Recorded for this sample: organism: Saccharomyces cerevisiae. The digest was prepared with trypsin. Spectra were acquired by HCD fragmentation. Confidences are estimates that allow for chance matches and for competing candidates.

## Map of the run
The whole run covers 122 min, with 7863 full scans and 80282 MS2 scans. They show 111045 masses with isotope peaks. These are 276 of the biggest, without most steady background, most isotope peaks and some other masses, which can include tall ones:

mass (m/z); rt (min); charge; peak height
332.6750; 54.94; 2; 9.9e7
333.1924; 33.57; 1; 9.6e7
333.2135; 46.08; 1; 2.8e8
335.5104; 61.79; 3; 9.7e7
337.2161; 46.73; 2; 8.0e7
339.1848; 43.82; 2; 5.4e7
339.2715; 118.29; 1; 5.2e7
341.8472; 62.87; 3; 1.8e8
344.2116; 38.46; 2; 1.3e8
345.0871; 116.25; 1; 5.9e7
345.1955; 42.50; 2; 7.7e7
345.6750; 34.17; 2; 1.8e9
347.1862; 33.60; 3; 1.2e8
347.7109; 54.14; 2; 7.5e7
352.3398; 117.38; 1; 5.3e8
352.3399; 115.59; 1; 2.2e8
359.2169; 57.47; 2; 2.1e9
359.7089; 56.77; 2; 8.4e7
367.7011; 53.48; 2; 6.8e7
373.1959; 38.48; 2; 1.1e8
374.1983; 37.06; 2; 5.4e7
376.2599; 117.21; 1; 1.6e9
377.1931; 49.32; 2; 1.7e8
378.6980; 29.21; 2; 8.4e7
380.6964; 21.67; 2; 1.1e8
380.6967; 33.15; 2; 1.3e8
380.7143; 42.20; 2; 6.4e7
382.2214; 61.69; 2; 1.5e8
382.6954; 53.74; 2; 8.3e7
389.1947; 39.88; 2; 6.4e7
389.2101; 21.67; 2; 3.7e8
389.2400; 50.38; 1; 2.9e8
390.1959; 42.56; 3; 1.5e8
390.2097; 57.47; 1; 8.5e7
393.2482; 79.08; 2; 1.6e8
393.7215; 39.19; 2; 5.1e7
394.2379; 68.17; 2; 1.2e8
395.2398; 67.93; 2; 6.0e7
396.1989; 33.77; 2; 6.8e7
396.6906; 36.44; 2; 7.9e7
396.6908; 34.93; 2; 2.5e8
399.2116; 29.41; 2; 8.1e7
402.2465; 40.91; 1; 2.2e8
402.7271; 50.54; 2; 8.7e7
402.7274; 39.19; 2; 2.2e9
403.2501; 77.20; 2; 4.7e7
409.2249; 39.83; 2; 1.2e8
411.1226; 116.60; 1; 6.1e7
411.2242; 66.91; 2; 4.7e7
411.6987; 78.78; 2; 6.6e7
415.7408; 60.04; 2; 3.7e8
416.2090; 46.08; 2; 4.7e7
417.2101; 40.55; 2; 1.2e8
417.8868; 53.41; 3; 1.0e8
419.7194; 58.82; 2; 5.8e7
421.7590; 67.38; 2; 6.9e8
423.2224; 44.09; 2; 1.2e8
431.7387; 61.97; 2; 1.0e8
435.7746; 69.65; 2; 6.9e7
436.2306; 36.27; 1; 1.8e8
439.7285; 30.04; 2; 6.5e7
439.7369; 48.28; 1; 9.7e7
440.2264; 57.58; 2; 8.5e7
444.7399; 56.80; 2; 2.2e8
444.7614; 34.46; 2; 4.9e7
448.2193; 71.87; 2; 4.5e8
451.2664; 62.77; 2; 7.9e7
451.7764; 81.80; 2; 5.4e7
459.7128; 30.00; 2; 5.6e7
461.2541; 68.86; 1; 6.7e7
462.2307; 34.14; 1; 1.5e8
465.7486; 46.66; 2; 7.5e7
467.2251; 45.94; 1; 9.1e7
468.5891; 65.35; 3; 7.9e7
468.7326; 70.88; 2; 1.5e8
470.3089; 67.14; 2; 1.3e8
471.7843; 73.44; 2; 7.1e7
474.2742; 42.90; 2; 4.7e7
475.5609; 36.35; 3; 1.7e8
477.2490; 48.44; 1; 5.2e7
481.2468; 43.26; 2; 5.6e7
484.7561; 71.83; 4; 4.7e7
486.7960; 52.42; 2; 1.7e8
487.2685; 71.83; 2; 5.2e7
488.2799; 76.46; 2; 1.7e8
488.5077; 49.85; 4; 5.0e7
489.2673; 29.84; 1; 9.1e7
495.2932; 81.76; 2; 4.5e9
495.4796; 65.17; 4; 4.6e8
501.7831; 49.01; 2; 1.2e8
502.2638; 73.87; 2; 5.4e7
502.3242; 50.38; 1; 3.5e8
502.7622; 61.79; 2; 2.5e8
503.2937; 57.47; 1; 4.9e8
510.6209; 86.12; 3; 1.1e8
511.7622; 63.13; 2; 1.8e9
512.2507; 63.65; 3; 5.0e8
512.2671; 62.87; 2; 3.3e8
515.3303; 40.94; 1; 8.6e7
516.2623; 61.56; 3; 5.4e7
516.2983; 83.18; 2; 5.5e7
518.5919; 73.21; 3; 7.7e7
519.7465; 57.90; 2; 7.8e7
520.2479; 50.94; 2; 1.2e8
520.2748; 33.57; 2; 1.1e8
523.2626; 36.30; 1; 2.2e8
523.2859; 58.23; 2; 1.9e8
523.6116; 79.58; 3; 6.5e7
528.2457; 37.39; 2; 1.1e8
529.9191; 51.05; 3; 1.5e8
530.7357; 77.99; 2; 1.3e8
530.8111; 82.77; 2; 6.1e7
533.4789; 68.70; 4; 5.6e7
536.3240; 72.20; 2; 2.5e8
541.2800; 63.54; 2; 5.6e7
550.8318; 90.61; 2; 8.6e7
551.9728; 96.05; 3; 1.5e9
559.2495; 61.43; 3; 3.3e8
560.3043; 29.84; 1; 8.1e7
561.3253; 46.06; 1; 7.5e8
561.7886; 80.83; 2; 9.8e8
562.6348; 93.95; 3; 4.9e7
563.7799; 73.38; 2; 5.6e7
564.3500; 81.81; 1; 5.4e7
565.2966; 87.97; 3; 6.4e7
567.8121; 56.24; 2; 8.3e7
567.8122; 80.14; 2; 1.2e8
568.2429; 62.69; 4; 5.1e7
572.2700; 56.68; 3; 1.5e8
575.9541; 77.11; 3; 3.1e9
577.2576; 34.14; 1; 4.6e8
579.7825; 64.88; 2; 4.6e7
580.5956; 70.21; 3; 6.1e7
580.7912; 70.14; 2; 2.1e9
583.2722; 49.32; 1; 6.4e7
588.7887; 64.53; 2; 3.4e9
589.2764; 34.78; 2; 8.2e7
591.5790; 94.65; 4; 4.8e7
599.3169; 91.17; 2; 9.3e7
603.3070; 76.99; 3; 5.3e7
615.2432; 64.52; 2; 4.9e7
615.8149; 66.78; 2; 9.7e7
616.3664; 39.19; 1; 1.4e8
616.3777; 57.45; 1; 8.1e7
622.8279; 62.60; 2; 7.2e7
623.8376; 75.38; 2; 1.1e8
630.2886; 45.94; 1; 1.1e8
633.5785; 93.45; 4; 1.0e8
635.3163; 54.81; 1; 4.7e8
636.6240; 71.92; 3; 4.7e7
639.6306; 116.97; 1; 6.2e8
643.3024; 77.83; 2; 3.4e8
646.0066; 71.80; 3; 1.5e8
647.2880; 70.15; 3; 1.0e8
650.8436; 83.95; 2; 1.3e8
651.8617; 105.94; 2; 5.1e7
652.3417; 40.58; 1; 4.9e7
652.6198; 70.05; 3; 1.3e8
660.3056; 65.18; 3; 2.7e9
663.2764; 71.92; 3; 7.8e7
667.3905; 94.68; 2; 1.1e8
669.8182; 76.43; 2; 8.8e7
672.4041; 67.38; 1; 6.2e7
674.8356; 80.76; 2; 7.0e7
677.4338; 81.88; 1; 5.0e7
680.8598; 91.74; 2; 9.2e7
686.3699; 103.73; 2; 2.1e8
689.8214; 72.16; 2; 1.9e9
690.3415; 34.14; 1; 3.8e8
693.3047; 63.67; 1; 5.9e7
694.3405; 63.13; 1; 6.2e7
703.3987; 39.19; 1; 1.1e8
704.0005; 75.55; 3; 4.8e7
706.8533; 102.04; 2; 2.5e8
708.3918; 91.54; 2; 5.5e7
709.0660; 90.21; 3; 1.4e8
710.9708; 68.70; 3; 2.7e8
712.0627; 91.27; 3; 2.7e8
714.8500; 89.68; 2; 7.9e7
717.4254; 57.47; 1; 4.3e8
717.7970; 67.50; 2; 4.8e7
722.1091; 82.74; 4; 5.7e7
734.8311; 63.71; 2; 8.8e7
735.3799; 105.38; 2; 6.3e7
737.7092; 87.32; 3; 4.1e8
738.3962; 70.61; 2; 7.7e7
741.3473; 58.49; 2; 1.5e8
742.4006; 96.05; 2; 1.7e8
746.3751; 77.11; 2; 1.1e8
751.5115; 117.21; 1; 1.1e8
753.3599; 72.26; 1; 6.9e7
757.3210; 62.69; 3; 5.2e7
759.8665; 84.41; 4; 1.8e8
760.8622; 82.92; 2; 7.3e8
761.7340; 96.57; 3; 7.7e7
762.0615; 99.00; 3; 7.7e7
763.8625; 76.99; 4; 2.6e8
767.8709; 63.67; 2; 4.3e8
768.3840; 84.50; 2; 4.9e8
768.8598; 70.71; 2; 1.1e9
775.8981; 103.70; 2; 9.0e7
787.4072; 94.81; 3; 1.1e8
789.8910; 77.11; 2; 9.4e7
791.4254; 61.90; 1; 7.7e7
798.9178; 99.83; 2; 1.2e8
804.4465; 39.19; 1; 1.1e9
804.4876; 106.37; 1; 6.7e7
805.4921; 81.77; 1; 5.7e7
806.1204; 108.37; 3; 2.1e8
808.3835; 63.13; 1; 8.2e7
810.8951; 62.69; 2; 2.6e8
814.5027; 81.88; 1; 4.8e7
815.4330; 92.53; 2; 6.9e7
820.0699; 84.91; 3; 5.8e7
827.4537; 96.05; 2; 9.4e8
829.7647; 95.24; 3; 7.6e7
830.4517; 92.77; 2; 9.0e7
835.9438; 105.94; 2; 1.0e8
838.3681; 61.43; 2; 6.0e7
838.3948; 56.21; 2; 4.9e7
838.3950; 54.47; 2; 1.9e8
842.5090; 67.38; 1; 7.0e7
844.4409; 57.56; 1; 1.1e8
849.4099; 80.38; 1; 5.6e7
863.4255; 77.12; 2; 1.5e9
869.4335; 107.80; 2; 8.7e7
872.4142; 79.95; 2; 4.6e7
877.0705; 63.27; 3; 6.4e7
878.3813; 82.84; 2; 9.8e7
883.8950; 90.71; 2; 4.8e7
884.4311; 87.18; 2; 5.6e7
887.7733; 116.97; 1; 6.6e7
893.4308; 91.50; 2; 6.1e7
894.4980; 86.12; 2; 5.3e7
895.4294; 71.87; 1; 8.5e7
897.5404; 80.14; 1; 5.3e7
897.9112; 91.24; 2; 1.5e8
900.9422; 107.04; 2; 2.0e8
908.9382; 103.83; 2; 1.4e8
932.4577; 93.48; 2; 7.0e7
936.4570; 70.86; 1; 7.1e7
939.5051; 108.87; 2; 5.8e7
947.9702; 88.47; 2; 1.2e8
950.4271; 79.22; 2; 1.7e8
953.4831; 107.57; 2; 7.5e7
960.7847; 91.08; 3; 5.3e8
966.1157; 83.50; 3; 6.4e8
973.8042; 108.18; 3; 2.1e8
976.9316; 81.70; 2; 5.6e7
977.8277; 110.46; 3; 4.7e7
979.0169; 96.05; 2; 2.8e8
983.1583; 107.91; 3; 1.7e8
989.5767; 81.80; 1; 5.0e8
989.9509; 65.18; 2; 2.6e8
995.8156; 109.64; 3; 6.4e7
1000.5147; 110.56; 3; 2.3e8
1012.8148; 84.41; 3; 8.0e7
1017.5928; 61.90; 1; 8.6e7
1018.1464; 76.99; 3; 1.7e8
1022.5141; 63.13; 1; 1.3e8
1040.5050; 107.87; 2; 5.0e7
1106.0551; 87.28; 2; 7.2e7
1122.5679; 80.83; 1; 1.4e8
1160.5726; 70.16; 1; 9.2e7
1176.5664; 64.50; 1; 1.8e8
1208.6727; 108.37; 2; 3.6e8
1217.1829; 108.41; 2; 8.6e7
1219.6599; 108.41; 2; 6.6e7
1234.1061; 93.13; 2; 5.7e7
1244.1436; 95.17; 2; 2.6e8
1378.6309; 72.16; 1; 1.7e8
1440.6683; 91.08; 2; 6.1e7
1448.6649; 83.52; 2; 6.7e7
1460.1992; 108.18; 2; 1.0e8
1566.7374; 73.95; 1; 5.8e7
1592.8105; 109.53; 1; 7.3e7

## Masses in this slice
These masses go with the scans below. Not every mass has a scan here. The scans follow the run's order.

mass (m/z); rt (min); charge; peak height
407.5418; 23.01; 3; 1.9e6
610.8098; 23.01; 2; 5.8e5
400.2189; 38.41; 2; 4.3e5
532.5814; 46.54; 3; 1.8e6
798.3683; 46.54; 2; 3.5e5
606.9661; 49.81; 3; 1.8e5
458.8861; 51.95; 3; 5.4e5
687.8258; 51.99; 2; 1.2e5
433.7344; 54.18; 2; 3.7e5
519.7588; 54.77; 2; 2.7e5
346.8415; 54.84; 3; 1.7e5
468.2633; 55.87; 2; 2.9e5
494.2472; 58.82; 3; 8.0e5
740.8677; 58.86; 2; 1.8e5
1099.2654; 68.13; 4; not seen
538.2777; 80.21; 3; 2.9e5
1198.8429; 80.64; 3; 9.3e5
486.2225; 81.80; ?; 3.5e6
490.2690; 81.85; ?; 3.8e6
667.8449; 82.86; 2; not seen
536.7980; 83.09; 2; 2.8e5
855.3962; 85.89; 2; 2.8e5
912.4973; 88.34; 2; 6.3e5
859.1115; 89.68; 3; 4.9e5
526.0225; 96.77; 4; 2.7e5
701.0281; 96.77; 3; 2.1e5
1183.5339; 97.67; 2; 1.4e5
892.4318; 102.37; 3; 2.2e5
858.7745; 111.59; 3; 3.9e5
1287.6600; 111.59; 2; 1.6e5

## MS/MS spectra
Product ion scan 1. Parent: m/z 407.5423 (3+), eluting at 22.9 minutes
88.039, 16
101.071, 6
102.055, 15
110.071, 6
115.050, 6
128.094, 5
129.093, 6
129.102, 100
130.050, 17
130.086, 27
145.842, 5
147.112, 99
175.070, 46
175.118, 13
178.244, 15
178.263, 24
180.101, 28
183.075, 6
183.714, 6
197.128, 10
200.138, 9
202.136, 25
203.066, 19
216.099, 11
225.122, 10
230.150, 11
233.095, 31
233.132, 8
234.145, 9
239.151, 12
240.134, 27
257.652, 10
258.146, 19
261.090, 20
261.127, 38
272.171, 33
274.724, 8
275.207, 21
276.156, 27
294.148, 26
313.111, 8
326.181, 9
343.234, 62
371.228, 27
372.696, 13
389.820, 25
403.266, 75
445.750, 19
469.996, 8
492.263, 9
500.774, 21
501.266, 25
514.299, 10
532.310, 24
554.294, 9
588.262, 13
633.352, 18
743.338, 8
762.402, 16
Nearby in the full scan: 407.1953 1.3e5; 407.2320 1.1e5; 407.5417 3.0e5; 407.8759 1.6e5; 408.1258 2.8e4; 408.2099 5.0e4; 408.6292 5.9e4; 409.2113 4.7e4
Best candidate: DSQKETEGAKK
How sure: 0.99
Ion assignments:
a1: 88.039
Imm-Q: 101.071
Imm-E: 102.055
y1-H2O: 129.102
y1-NH3: 130.086
y1: 147.112
a2: 175.070
int(AK): 200.138
y4^2: 202.136
b2: 203.066
int(SQ): 216.099
y5-H2O^2: 257.652
y5-NH3^2: 258.146
y2: 275.207
b3-H2O: 313.111
y7-H2O^2: 372.696
y4: 403.266
y8^2: 445.750
y9-H2O^2: 500.774
y9-NH3^2: 501.266
y5-H2O: 514.299
y5: 532.310
b5: 588.262
y6: 633.352
y7: 762.402

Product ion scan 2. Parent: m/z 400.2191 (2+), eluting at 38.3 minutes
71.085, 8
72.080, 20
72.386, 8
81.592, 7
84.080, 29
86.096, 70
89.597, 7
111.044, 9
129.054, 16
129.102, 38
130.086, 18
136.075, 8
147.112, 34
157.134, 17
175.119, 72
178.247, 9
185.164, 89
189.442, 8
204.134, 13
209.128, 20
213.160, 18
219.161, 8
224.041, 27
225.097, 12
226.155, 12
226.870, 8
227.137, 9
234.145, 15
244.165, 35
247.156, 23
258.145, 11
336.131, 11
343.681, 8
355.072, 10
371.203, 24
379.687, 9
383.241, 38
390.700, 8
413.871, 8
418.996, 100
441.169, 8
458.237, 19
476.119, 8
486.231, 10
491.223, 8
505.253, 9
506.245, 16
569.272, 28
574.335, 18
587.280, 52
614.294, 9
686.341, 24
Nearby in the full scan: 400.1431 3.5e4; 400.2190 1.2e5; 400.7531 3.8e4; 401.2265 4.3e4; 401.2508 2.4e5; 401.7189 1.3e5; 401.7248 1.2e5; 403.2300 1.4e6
Best candidate: LVESHSK
How sure: 0.99
Ion assignments:
Imm-V: 72.080
Imm-K-NH3: 84.080
Imm-L/I: 86.096
y1-H2O: 129.102
y1-NH3: 130.086
y1: 147.112
a2: 185.164
b2: 213.160
y2: 234.145
y6^2: 343.681
y3: 371.203
y4: 458.237
y5-H2O: 569.272
y5: 587.280
y6: 686.341

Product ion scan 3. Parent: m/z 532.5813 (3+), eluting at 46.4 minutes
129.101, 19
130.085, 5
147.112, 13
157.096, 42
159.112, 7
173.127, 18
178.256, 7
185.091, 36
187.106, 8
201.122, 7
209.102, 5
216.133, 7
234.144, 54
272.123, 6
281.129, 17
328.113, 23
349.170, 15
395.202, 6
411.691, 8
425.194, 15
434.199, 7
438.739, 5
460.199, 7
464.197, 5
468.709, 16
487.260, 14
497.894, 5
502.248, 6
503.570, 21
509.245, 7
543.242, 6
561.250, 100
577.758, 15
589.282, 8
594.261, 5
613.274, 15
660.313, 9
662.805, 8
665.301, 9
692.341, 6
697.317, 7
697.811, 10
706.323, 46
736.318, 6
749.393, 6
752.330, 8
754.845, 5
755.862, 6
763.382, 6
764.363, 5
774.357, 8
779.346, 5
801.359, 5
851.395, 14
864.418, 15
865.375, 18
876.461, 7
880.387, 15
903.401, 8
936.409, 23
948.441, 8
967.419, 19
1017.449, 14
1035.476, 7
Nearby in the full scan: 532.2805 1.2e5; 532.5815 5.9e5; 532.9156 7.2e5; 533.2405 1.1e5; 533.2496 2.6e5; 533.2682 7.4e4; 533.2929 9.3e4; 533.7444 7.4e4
Best candidate: SPSVAHNENVPDDSK
How sure: 0.99
Ion assignments:
y1-H2O: 129.101
y1-NH3: 130.085
y1: 147.112
a2: 157.096
int(SV-CO): 159.112
b2: 185.091
int(SV): 187.106
int(AH): 209.102
y2-H2O: 216.133
y2: 234.144
b3: 272.123
y5^2: 281.129
int(PDD): 328.113
y3: 349.170
int(SVAH): 395.202
b8^2: 411.691
b9-NH3^2: 460.199
y4: 464.197
b9^2: 468.709
y14^3: 503.570
b10-H2O^2: 509.245
y5-H2O: 543.242
y5: 561.250
y10^2: 577.758
y11^2: 613.274
y6: 660.313
y12^2: 662.805
y13-H2O^2: 697.317
y13-NH3^2: 697.811
y13^2: 706.323
y14^2: 754.845
y7: 774.357
y8: 903.401
b9: 936.409
y9: 1017.449
b10: 1035.476

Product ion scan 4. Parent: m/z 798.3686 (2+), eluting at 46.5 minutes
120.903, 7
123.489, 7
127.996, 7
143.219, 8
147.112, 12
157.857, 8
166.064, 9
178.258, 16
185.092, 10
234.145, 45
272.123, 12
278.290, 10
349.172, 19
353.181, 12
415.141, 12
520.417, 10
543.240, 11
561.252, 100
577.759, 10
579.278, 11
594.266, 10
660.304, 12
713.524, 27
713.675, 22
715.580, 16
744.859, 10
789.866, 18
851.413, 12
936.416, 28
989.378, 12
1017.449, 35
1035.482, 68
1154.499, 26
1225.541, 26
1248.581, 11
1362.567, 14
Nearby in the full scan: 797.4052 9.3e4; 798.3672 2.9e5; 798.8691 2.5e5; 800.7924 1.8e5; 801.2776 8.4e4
The same neutral mass as scan 3, in a different charge state and at about the same time. Recurring here: scan 3's b9, b10, y1, y2, y3, y5, y9 and y10^2.
Best candidate: SPSVAHNENVPDDSK
How sure: 0.99
Ion assignments:
y1: 147.112
b2: 185.092
y2: 234.145
b3: 272.123
y3: 349.172
b4-H2O: 353.181
y5-H2O: 543.240
y5: 561.252
y10^2: 577.759
b6: 579.278
precursor-NH3^2: 789.866
b9: 936.416
y9: 1017.449
b10: 1035.482
y10: 1154.499
y11: 1225.541
b13: 1362.567

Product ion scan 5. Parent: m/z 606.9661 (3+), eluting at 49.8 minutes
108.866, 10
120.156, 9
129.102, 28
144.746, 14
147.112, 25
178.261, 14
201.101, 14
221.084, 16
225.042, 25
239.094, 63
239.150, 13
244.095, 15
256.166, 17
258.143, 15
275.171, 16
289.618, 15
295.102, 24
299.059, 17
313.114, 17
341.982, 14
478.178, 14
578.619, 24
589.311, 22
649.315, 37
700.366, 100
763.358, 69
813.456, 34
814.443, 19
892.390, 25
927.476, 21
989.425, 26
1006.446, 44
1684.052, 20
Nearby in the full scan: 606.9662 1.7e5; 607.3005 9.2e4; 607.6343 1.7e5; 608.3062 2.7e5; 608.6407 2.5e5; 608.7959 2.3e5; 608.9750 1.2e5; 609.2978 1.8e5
Best candidate: KQEIGSGINENGDTTQK
How sure: 0.90
Ion assignments:
y1-H2O: 129.102
y1: 147.112
b2-H2O: 239.150
int(NE): 244.095
y2-NH3: 258.143
y2: 275.171
y6: 649.315
b7: 700.366
y7: 763.358
b8: 813.456
y8: 892.390
b9: 927.476
y9-NH3: 989.425
y9: 1006.446

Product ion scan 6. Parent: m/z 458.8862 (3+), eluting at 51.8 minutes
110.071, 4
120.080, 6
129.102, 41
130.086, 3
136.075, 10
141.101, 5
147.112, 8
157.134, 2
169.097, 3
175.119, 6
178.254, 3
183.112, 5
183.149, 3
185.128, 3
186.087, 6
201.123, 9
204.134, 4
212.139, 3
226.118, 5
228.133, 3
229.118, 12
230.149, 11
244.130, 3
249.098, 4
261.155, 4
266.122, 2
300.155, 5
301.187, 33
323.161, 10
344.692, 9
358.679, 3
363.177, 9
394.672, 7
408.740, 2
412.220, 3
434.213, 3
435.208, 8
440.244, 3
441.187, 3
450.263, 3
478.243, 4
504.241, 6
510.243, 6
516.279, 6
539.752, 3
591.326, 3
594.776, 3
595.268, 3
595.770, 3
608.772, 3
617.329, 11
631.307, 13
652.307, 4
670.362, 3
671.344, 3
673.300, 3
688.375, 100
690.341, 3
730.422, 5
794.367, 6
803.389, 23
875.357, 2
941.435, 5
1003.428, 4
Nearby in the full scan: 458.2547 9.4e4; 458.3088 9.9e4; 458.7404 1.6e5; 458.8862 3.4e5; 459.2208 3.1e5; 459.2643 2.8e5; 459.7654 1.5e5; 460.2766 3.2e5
Best candidate: APQHFYN(deam)SQPGK
How sure: 0.99
Ion assignments:
Imm-H: 110.071
Imm-F: 120.080
y1-H2O: 129.102
y1-NH3: 130.086
Imm-Y: 136.075
a2: 141.101
y1: 147.112
b2: 169.097
y2: 204.134
y3: 301.187
int(PQH): 363.177
y4-NH3: 412.220
b4: 434.213
y11^3: 435.208
int(PQHF): 510.243
y5: 516.279
y9^2: 539.752
y10-H2O^2: 594.776
y10-NH3^2: 595.268
y10-NH3^2 M+1: 595.770
y6: 631.307
y11^2: 652.307
y7: 794.367
y8: 941.435

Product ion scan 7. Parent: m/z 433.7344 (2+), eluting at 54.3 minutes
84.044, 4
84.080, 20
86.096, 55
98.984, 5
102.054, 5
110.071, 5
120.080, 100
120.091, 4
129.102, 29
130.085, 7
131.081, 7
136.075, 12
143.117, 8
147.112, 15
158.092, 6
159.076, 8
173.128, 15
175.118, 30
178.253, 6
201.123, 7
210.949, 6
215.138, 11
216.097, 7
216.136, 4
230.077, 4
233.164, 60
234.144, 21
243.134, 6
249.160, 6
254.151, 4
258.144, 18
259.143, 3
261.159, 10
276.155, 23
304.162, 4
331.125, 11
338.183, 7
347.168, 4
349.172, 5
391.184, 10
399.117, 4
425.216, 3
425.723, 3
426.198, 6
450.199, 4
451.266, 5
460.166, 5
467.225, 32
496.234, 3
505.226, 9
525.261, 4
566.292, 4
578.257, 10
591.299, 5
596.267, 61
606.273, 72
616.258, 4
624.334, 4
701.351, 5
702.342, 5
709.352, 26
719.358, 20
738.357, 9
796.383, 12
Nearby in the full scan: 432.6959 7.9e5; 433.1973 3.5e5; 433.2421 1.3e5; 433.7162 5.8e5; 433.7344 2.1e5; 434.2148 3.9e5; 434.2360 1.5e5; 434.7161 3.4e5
Best candidate: KFEIDSK
How sure: 0.98
Ion assignments:
Imm-E-H2O: 84.044
Imm-K-NH3: 84.080
Imm-L/I: 86.096
Imm-E: 102.054
Imm-F: 120.080
y1-H2O: 129.102
y1-NH3: 130.085
y1: 147.112
y2-H2O: 216.136
y2: 234.144
b2-NH3: 259.143
y3: 349.172
precursor-NH3^2: 425.216
int(FEID): 505.226
y5: 591.299
b6-H2O: 702.342
y6: 738.357

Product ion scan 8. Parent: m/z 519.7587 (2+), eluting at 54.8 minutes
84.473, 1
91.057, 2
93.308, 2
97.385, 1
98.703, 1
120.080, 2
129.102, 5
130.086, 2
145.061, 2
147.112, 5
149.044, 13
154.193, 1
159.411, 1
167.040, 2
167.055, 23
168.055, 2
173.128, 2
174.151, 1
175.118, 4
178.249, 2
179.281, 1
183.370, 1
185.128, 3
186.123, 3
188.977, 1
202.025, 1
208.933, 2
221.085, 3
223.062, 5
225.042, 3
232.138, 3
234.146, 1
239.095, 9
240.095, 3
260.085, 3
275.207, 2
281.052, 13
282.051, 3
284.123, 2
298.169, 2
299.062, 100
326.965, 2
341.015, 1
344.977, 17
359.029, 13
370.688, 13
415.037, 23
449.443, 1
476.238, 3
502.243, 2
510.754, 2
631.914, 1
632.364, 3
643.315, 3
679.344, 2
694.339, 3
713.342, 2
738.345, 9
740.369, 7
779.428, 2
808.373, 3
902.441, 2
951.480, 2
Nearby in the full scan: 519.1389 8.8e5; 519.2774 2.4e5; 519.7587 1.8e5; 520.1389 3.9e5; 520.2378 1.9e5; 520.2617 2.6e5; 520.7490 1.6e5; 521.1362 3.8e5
Best candidate: SGDFDEIKK
How sure: 0.90
Ion assignments:
Imm-F: 120.080
y1-H2O: 129.102
y1-NH3: 130.086
b2: 145.061
y1: 147.112
b3: 260.085
y2: 275.207
y8^2: 476.238
precursor-H2O^2: 510.754
y5: 632.364
y6: 779.428
y8: 951.480

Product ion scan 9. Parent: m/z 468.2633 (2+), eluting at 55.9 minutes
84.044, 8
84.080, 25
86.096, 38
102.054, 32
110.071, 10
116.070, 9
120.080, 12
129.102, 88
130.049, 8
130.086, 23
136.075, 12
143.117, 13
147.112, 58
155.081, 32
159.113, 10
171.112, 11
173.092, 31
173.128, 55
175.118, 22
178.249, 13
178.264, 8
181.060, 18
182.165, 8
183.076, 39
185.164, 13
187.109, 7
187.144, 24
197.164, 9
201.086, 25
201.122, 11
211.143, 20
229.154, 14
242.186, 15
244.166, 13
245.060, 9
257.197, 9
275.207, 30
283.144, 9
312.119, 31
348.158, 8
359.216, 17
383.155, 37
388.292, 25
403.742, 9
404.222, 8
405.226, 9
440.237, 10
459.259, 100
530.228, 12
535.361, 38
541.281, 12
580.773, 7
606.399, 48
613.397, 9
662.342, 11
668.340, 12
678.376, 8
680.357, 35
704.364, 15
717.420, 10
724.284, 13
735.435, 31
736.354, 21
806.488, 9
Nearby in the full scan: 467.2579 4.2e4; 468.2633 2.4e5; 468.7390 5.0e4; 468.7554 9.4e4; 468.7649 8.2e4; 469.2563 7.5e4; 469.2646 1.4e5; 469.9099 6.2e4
Best candidate: EAEAFLKK
How sure: 0.99
Ion assignments:
Imm-E-H2O: 84.044
Imm-K-NH3: 84.080
Imm-L/I: 86.096
a1: 102.054
Imm-F: 120.080
y1-H2O: 129.102
y1-NH3: 130.086
y1: 147.112
a2: 173.092
b2-H2O: 183.076
b2: 201.086
int(LK): 242.186
y2-H2O: 257.197
y2: 275.207
b3-H2O: 312.119
int(EAF): 348.158
y6-H2O^2: 359.216
b4-H2O: 383.155
y3: 388.292
y7^2: 403.742
precursor-H2O^2: 459.259
b5-H2O: 530.228
y4: 535.361
y5: 606.399
y6-H2O: 717.420
y6: 735.435
y7: 806.488

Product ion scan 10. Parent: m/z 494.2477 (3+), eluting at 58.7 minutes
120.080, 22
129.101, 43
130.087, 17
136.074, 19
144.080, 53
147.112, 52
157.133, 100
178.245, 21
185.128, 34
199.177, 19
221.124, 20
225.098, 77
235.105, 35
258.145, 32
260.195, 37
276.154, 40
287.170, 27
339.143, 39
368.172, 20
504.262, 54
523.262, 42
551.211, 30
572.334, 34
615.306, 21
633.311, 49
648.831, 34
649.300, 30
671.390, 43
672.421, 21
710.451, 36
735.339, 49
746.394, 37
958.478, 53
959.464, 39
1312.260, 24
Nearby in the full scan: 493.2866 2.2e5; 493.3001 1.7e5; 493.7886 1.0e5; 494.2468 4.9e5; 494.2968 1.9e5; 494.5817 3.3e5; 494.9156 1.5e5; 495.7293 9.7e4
Best candidate: AISHNPDLEVEEK
How sure: 0.99
Ion assignments:
y1-H2O: 129.101
y1-NH3: 130.087
y1: 147.112
a2: 157.133
b2: 185.128
int(SH): 225.098
y2-H2O: 258.145
y2: 276.154
int(SHN): 339.143
b7^2: 368.172
y4: 504.262
b5: 523.262
y5-H2O: 615.306
y5: 633.311
b7: 735.339
y6: 746.394
y8: 958.478
b9-H2O: 959.464

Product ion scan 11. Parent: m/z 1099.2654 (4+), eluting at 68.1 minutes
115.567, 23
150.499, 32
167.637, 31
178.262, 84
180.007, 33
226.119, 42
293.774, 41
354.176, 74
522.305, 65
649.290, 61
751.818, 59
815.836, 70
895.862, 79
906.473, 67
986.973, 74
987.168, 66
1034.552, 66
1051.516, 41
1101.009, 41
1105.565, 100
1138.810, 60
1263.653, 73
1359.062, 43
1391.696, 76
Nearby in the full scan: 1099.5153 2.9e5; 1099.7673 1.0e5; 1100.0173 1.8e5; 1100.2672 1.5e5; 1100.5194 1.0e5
Best candidate: M(ox)NIHHSSQYNSADQPQQPQPQTQQNVQSAAQQQQSFLR
How sure: 0.60
Ion assignments:
int(QPQ): 354.176
y4: 522.305
b5: 649.290
y7: 906.473
y8: 1034.552
y9: 1105.565
y11: 1263.653
y12: 1391.696

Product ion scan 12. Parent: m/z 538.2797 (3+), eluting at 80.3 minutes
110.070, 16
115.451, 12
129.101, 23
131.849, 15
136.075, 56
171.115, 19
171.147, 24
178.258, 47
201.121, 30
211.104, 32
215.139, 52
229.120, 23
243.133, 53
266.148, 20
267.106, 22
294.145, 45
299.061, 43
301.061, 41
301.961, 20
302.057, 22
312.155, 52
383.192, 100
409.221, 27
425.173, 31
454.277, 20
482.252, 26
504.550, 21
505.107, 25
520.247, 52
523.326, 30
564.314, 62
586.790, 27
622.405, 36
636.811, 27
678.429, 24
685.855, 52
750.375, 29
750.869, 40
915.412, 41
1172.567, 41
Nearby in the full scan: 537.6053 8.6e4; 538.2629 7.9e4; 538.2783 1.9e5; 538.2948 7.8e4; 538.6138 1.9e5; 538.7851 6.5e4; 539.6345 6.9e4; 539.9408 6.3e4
Best candidate: IEVVEKDYVESFR
How sure: 0.90
Ion assignments:
Imm-Y: 136.075
a2: 215.139
b2: 243.133
y3: 409.221
y4-H2O: 520.247
y9^2: 586.790
y11^2: 685.855
y12^2: 750.375
y7: 915.412
y9: 1172.567

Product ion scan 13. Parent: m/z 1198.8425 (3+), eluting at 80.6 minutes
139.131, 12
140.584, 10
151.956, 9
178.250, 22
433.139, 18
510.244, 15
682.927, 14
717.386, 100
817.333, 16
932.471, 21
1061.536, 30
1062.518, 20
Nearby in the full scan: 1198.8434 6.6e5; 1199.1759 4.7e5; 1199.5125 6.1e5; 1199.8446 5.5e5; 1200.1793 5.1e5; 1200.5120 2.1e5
Best candidate: VAC[+71.0371]EEIDVDDELNNEDETGENEENTPSSSAIR
How sure: 0.60
Ion assignments:
int(C[+71.0371]EE): 433.139
y7: 717.386
y9: 932.471
y10: 1061.536

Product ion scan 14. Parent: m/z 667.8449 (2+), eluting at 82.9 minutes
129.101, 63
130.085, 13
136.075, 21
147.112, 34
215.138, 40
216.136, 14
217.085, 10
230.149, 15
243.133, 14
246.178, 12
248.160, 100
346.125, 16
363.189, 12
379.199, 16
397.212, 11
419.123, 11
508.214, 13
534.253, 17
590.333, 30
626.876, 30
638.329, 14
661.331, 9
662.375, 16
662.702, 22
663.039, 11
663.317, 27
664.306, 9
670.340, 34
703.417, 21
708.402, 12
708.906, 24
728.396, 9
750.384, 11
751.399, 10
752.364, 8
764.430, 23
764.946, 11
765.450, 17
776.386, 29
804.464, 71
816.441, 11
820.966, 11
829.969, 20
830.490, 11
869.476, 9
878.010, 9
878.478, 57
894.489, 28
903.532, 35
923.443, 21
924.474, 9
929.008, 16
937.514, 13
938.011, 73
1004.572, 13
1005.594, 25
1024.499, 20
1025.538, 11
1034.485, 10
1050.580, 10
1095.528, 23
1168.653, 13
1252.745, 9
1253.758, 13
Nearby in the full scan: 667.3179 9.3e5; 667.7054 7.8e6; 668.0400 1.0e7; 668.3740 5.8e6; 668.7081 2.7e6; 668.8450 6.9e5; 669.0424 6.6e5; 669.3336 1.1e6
Best candidate: no peptide assigned

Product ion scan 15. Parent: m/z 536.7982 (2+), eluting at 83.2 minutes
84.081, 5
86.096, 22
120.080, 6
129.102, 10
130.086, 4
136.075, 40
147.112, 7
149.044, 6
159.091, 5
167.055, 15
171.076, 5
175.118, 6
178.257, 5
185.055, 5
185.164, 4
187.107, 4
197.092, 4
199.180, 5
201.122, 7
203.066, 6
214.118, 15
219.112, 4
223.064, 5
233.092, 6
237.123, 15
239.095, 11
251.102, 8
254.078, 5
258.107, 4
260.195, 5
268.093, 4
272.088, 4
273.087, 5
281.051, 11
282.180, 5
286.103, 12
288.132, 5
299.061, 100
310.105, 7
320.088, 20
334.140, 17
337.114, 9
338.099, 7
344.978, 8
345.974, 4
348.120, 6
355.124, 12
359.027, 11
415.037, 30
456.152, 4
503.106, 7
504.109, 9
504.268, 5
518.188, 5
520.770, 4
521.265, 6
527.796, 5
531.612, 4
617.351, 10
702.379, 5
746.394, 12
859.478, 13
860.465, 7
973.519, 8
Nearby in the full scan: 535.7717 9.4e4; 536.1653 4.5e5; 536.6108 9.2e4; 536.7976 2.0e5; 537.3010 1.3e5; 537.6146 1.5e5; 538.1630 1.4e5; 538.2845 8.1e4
Best candidate: VNIELEDLK
How sure: 0.99
Ion assignments:
Imm-K-NH3: 84.081
Imm-L/I: 86.096
y1-H2O: 129.102
y1-NH3: 130.086
y1: 147.112
b2-NH3: 197.092
b2: 214.118
y2: 260.195
y4: 504.268
precursor-H2O^2: 527.796
y5: 617.351
y6: 746.394
y7: 859.478
y8: 973.519

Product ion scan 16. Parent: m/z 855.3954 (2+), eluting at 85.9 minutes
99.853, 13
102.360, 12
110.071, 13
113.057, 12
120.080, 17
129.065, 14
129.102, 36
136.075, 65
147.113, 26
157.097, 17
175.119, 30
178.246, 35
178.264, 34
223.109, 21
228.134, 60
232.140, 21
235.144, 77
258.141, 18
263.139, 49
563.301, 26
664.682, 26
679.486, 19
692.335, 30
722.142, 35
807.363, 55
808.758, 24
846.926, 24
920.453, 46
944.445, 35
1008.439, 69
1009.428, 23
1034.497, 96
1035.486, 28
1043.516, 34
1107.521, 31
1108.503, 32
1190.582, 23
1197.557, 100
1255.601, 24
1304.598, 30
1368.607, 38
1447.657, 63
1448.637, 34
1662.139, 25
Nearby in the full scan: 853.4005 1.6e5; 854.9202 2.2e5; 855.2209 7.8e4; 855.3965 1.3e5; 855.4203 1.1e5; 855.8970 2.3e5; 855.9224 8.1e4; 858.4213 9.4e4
Best candidate: VYSYYNLDETC[+71.0371]IR
How sure: 0.90
Ion assignments:
Imm-Y: 136.075
y1: 175.119
int(NL): 228.134
a2: 235.144
b2: 263.139
y4: 563.301
y5: 692.335
y6: 807.363
y7: 920.453
y8: 1034.497
y9: 1197.557
y11: 1447.657

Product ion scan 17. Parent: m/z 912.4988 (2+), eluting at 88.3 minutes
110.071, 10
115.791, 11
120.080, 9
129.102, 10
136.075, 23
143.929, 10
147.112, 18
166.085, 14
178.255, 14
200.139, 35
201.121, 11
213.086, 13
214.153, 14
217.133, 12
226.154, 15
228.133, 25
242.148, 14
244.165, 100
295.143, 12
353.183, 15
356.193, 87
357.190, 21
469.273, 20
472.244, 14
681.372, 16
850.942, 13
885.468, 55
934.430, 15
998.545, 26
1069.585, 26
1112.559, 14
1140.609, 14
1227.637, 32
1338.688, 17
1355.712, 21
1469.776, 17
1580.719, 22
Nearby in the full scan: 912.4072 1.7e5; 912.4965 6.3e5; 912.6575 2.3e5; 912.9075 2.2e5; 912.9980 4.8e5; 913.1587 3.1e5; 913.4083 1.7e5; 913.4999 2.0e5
Best candidate: NIQIQSAAIGADAIVDPK
How sure: 0.99
Ion assignments:
y1-H2O: 129.102
y1: 147.112
a2: 200.139
int(DP): 213.086
int(IQ-CO): 214.153
y2-H2O: 226.154
b2: 228.133
int(IQ): 242.148
y2: 244.165
b3: 356.193
b4: 469.273
y9: 885.468
y10: 998.545
y11: 1069.585
y12: 1140.609
y13: 1227.637
y14-NH3: 1338.688
y14: 1355.712

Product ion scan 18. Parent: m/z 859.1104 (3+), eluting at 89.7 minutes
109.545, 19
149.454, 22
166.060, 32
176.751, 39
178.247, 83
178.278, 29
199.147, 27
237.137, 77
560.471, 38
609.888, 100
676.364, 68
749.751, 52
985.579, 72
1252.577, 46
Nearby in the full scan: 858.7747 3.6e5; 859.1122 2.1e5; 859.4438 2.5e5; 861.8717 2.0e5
Best candidate: VHYLNPDHEFVHTPLVPFAVDK isolated at M+1
How sure: 0.60
Ion assignments:
b2: 237.137
y6: 676.364
y9: 985.579
b10: 1252.577

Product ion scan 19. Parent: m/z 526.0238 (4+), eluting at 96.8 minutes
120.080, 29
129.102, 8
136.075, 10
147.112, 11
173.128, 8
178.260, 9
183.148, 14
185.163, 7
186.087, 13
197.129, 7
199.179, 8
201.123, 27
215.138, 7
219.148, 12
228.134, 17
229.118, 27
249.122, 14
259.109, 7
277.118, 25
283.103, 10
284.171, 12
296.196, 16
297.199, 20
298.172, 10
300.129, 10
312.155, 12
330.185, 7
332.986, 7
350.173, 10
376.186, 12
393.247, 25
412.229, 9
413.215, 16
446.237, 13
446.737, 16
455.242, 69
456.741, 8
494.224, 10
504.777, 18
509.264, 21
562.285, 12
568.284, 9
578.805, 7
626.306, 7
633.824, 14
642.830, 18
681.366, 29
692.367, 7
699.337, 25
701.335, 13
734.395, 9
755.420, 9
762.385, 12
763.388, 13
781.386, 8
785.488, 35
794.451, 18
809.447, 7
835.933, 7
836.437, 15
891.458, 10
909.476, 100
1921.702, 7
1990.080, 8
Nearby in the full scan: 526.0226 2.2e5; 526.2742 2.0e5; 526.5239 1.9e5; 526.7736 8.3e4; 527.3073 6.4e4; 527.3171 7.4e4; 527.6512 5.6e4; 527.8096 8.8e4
Best candidate: INGQFGTVEFVPIHFMHK
How sure: 0.99
Ion assignments:
Imm-F: 120.080
y1-H2O: 129.102
y1: 147.112
int(TV-CO): 173.128
int(GQ): 186.087
int(VP): 197.129
int(TV): 201.123
b2: 228.134
int(VE): 229.118
int(EF-CO): 249.122
int(EF-H2O): 259.109
int(EF): 277.118
y2: 284.171
int(NGQ): 300.129
y5^2: 350.173
int(VEF): 376.186
b4: 413.215
y7^2: 455.242
y8^2: 504.777
y4: 562.285
y10-H2O^2: 633.824
y10^2: 642.830
y11^2: 692.367
y5: 699.337
b7-NH3: 701.335
y13-H2O^2: 762.385
y14-H2O^2: 835.933
y7: 909.476

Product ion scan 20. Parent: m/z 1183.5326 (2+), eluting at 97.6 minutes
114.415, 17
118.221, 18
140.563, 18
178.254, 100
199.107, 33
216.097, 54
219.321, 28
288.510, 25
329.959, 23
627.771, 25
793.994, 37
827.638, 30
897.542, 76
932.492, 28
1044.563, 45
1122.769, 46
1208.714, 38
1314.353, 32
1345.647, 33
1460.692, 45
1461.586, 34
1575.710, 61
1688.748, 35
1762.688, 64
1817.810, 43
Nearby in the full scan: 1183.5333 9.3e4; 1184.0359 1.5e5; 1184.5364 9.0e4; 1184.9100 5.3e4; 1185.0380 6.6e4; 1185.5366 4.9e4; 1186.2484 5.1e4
Best candidate: SQM(ox)SVELDDDADLDDELAQLK
How sure: 0.90
Ion assignments:
b2: 216.097
y9: 1044.563
y12: 1345.647
y13: 1460.692
y14: 1575.710
y16: 1817.810

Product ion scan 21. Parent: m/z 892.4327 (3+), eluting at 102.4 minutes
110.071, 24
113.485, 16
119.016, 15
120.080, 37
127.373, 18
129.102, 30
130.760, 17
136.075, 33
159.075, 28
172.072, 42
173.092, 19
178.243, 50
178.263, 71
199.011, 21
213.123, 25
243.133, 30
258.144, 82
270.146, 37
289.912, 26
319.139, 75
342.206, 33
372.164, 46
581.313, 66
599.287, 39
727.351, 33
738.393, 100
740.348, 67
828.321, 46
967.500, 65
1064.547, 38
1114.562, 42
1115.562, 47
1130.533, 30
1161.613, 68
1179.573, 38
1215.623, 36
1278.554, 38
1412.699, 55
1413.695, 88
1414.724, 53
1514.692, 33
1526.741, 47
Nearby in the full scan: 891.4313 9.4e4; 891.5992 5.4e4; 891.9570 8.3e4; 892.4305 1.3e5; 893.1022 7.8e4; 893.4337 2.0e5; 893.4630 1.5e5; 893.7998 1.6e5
Best candidate: GNFVNNEIHYYYPPVKPQGC[+71.0371]HK
How sure: 0.90
Ion assignments:
Imm-H: 110.071
Imm-F: 120.080
y1-H2O: 129.102
Imm-Y: 136.075
b2: 172.072
b3: 319.139
y10^2: 581.313
y6: 740.348
y8: 967.500
y9: 1064.547
y10: 1161.613

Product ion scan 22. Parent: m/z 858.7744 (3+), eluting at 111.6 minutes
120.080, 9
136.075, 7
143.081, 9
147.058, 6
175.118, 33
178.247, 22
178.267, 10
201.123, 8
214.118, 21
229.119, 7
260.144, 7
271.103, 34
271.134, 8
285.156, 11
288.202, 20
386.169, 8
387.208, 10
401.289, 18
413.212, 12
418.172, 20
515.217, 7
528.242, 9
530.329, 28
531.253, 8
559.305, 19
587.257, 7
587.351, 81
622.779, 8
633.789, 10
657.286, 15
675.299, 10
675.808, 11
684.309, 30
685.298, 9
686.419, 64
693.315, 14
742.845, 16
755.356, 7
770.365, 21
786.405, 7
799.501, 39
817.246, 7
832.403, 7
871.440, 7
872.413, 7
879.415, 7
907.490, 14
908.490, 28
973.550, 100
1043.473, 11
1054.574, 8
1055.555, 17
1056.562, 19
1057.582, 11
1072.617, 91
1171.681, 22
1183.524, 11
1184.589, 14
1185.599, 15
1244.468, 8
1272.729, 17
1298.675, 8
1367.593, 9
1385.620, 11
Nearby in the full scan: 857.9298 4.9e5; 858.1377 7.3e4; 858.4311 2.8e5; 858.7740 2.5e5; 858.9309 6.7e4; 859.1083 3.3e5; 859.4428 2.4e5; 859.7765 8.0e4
Best candidate: AAAAQDEITGDGTTTVVC[+71.0371]LVGELLR
How sure: 0.90
Ion assignments:
b2: 143.081
y1: 175.118
int(TV): 201.123
b3: 214.118
b4: 285.156
y2: 288.202
int(AAQD): 386.169
int(VC[+71.0371]L): 387.208
y3: 401.289
b5: 413.212
b6: 528.242
y4: 530.329
y5: 587.351
b7: 657.286
y6: 686.419
b8: 770.365
y7: 799.501
y8: 973.550
b11: 1043.473
y9: 1072.617
y10: 1171.681
b13-H2O: 1183.524
y11: 1272.729
b15-H2O: 1385.620

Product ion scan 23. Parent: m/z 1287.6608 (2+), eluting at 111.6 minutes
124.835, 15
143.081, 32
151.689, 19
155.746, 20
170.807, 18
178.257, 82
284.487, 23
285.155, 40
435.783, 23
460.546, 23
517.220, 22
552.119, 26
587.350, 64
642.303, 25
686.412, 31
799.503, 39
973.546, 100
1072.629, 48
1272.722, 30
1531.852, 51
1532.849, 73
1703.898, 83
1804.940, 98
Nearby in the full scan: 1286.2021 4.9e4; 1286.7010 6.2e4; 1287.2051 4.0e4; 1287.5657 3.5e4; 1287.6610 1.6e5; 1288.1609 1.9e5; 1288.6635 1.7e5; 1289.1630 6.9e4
The same neutral mass as scan 22, in a different charge state and at about the same time. Shared peaks include that scan's b2, b4, y5, y6, y7, y8, y9 and y11.
Best candidate: AAAAQDEITGDGTTTVVC[+71.0371]LVGELLR
How sure: 0.90
Ion assignments:
b2: 143.081
b4: 285.155
y5: 587.350
y6: 686.412
y7: 799.503
y8: 973.546
y9: 1072.629
y11: 1272.722
y14: 1531.852
y14 M+1: 1532.849
y16: 1703.898
y17: 1804.940

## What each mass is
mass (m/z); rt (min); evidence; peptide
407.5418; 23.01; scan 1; DSQKETEGAKK
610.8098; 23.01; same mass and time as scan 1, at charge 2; DSQKETEGAKK
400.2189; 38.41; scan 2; LVESHSK
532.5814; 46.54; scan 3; SPSVAHNENVPDDSK
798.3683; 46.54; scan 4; SPSVAHNENVPDDSK
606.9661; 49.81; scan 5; KQEIGSGINENGDTTQK
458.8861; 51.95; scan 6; APQHFYN(deam)SQPGK
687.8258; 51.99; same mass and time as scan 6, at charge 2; APQHFYN(deam)SQPGK
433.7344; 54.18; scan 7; KFEIDSK
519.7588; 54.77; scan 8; SGDFDEIKK
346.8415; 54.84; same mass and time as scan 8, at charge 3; SGDFDEIKK
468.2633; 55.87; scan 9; EAEAFLKK
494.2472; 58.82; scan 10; AISHNPDLEVEEK
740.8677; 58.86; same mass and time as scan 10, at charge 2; AISHNPDLEVEEK
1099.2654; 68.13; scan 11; M(ox)NIHHSSQYNSADQPQQPQPQTQQNVQSAAQQQQSFLR (uncertain)
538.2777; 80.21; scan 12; IEVVEKDYVESFR
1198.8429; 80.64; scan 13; VAC[+71.0371]EEIDVDDELNNEDETGENEENTPSSSAIR (uncertain)
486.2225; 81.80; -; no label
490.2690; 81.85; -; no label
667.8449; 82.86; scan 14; no label
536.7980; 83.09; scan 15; VNIELEDLK
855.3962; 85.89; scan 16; VYSYYNLDETC[+71.0371]IR
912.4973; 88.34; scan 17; NIQIQSAAIGADAIVDPK
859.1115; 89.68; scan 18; VHYLNPDHEFVHTPLVPFAVDK isolated at M+1 (uncertain)
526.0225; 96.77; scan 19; INGQFGTVEFVPIHFMHK
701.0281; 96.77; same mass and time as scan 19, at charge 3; INGQFGTVEFVPIHFMHK
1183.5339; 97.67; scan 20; SQM(ox)SVELDDDADLDDELAQLK
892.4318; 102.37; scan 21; GNFVNNEIHYYYPPVKPQGC[+71.0371]HK
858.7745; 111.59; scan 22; AAAAQDEITGDGTTTVVC[+71.0371]LVGELLR
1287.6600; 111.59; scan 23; AAAAQDEITGDGTTTVVC[+71.0371]LVGELLR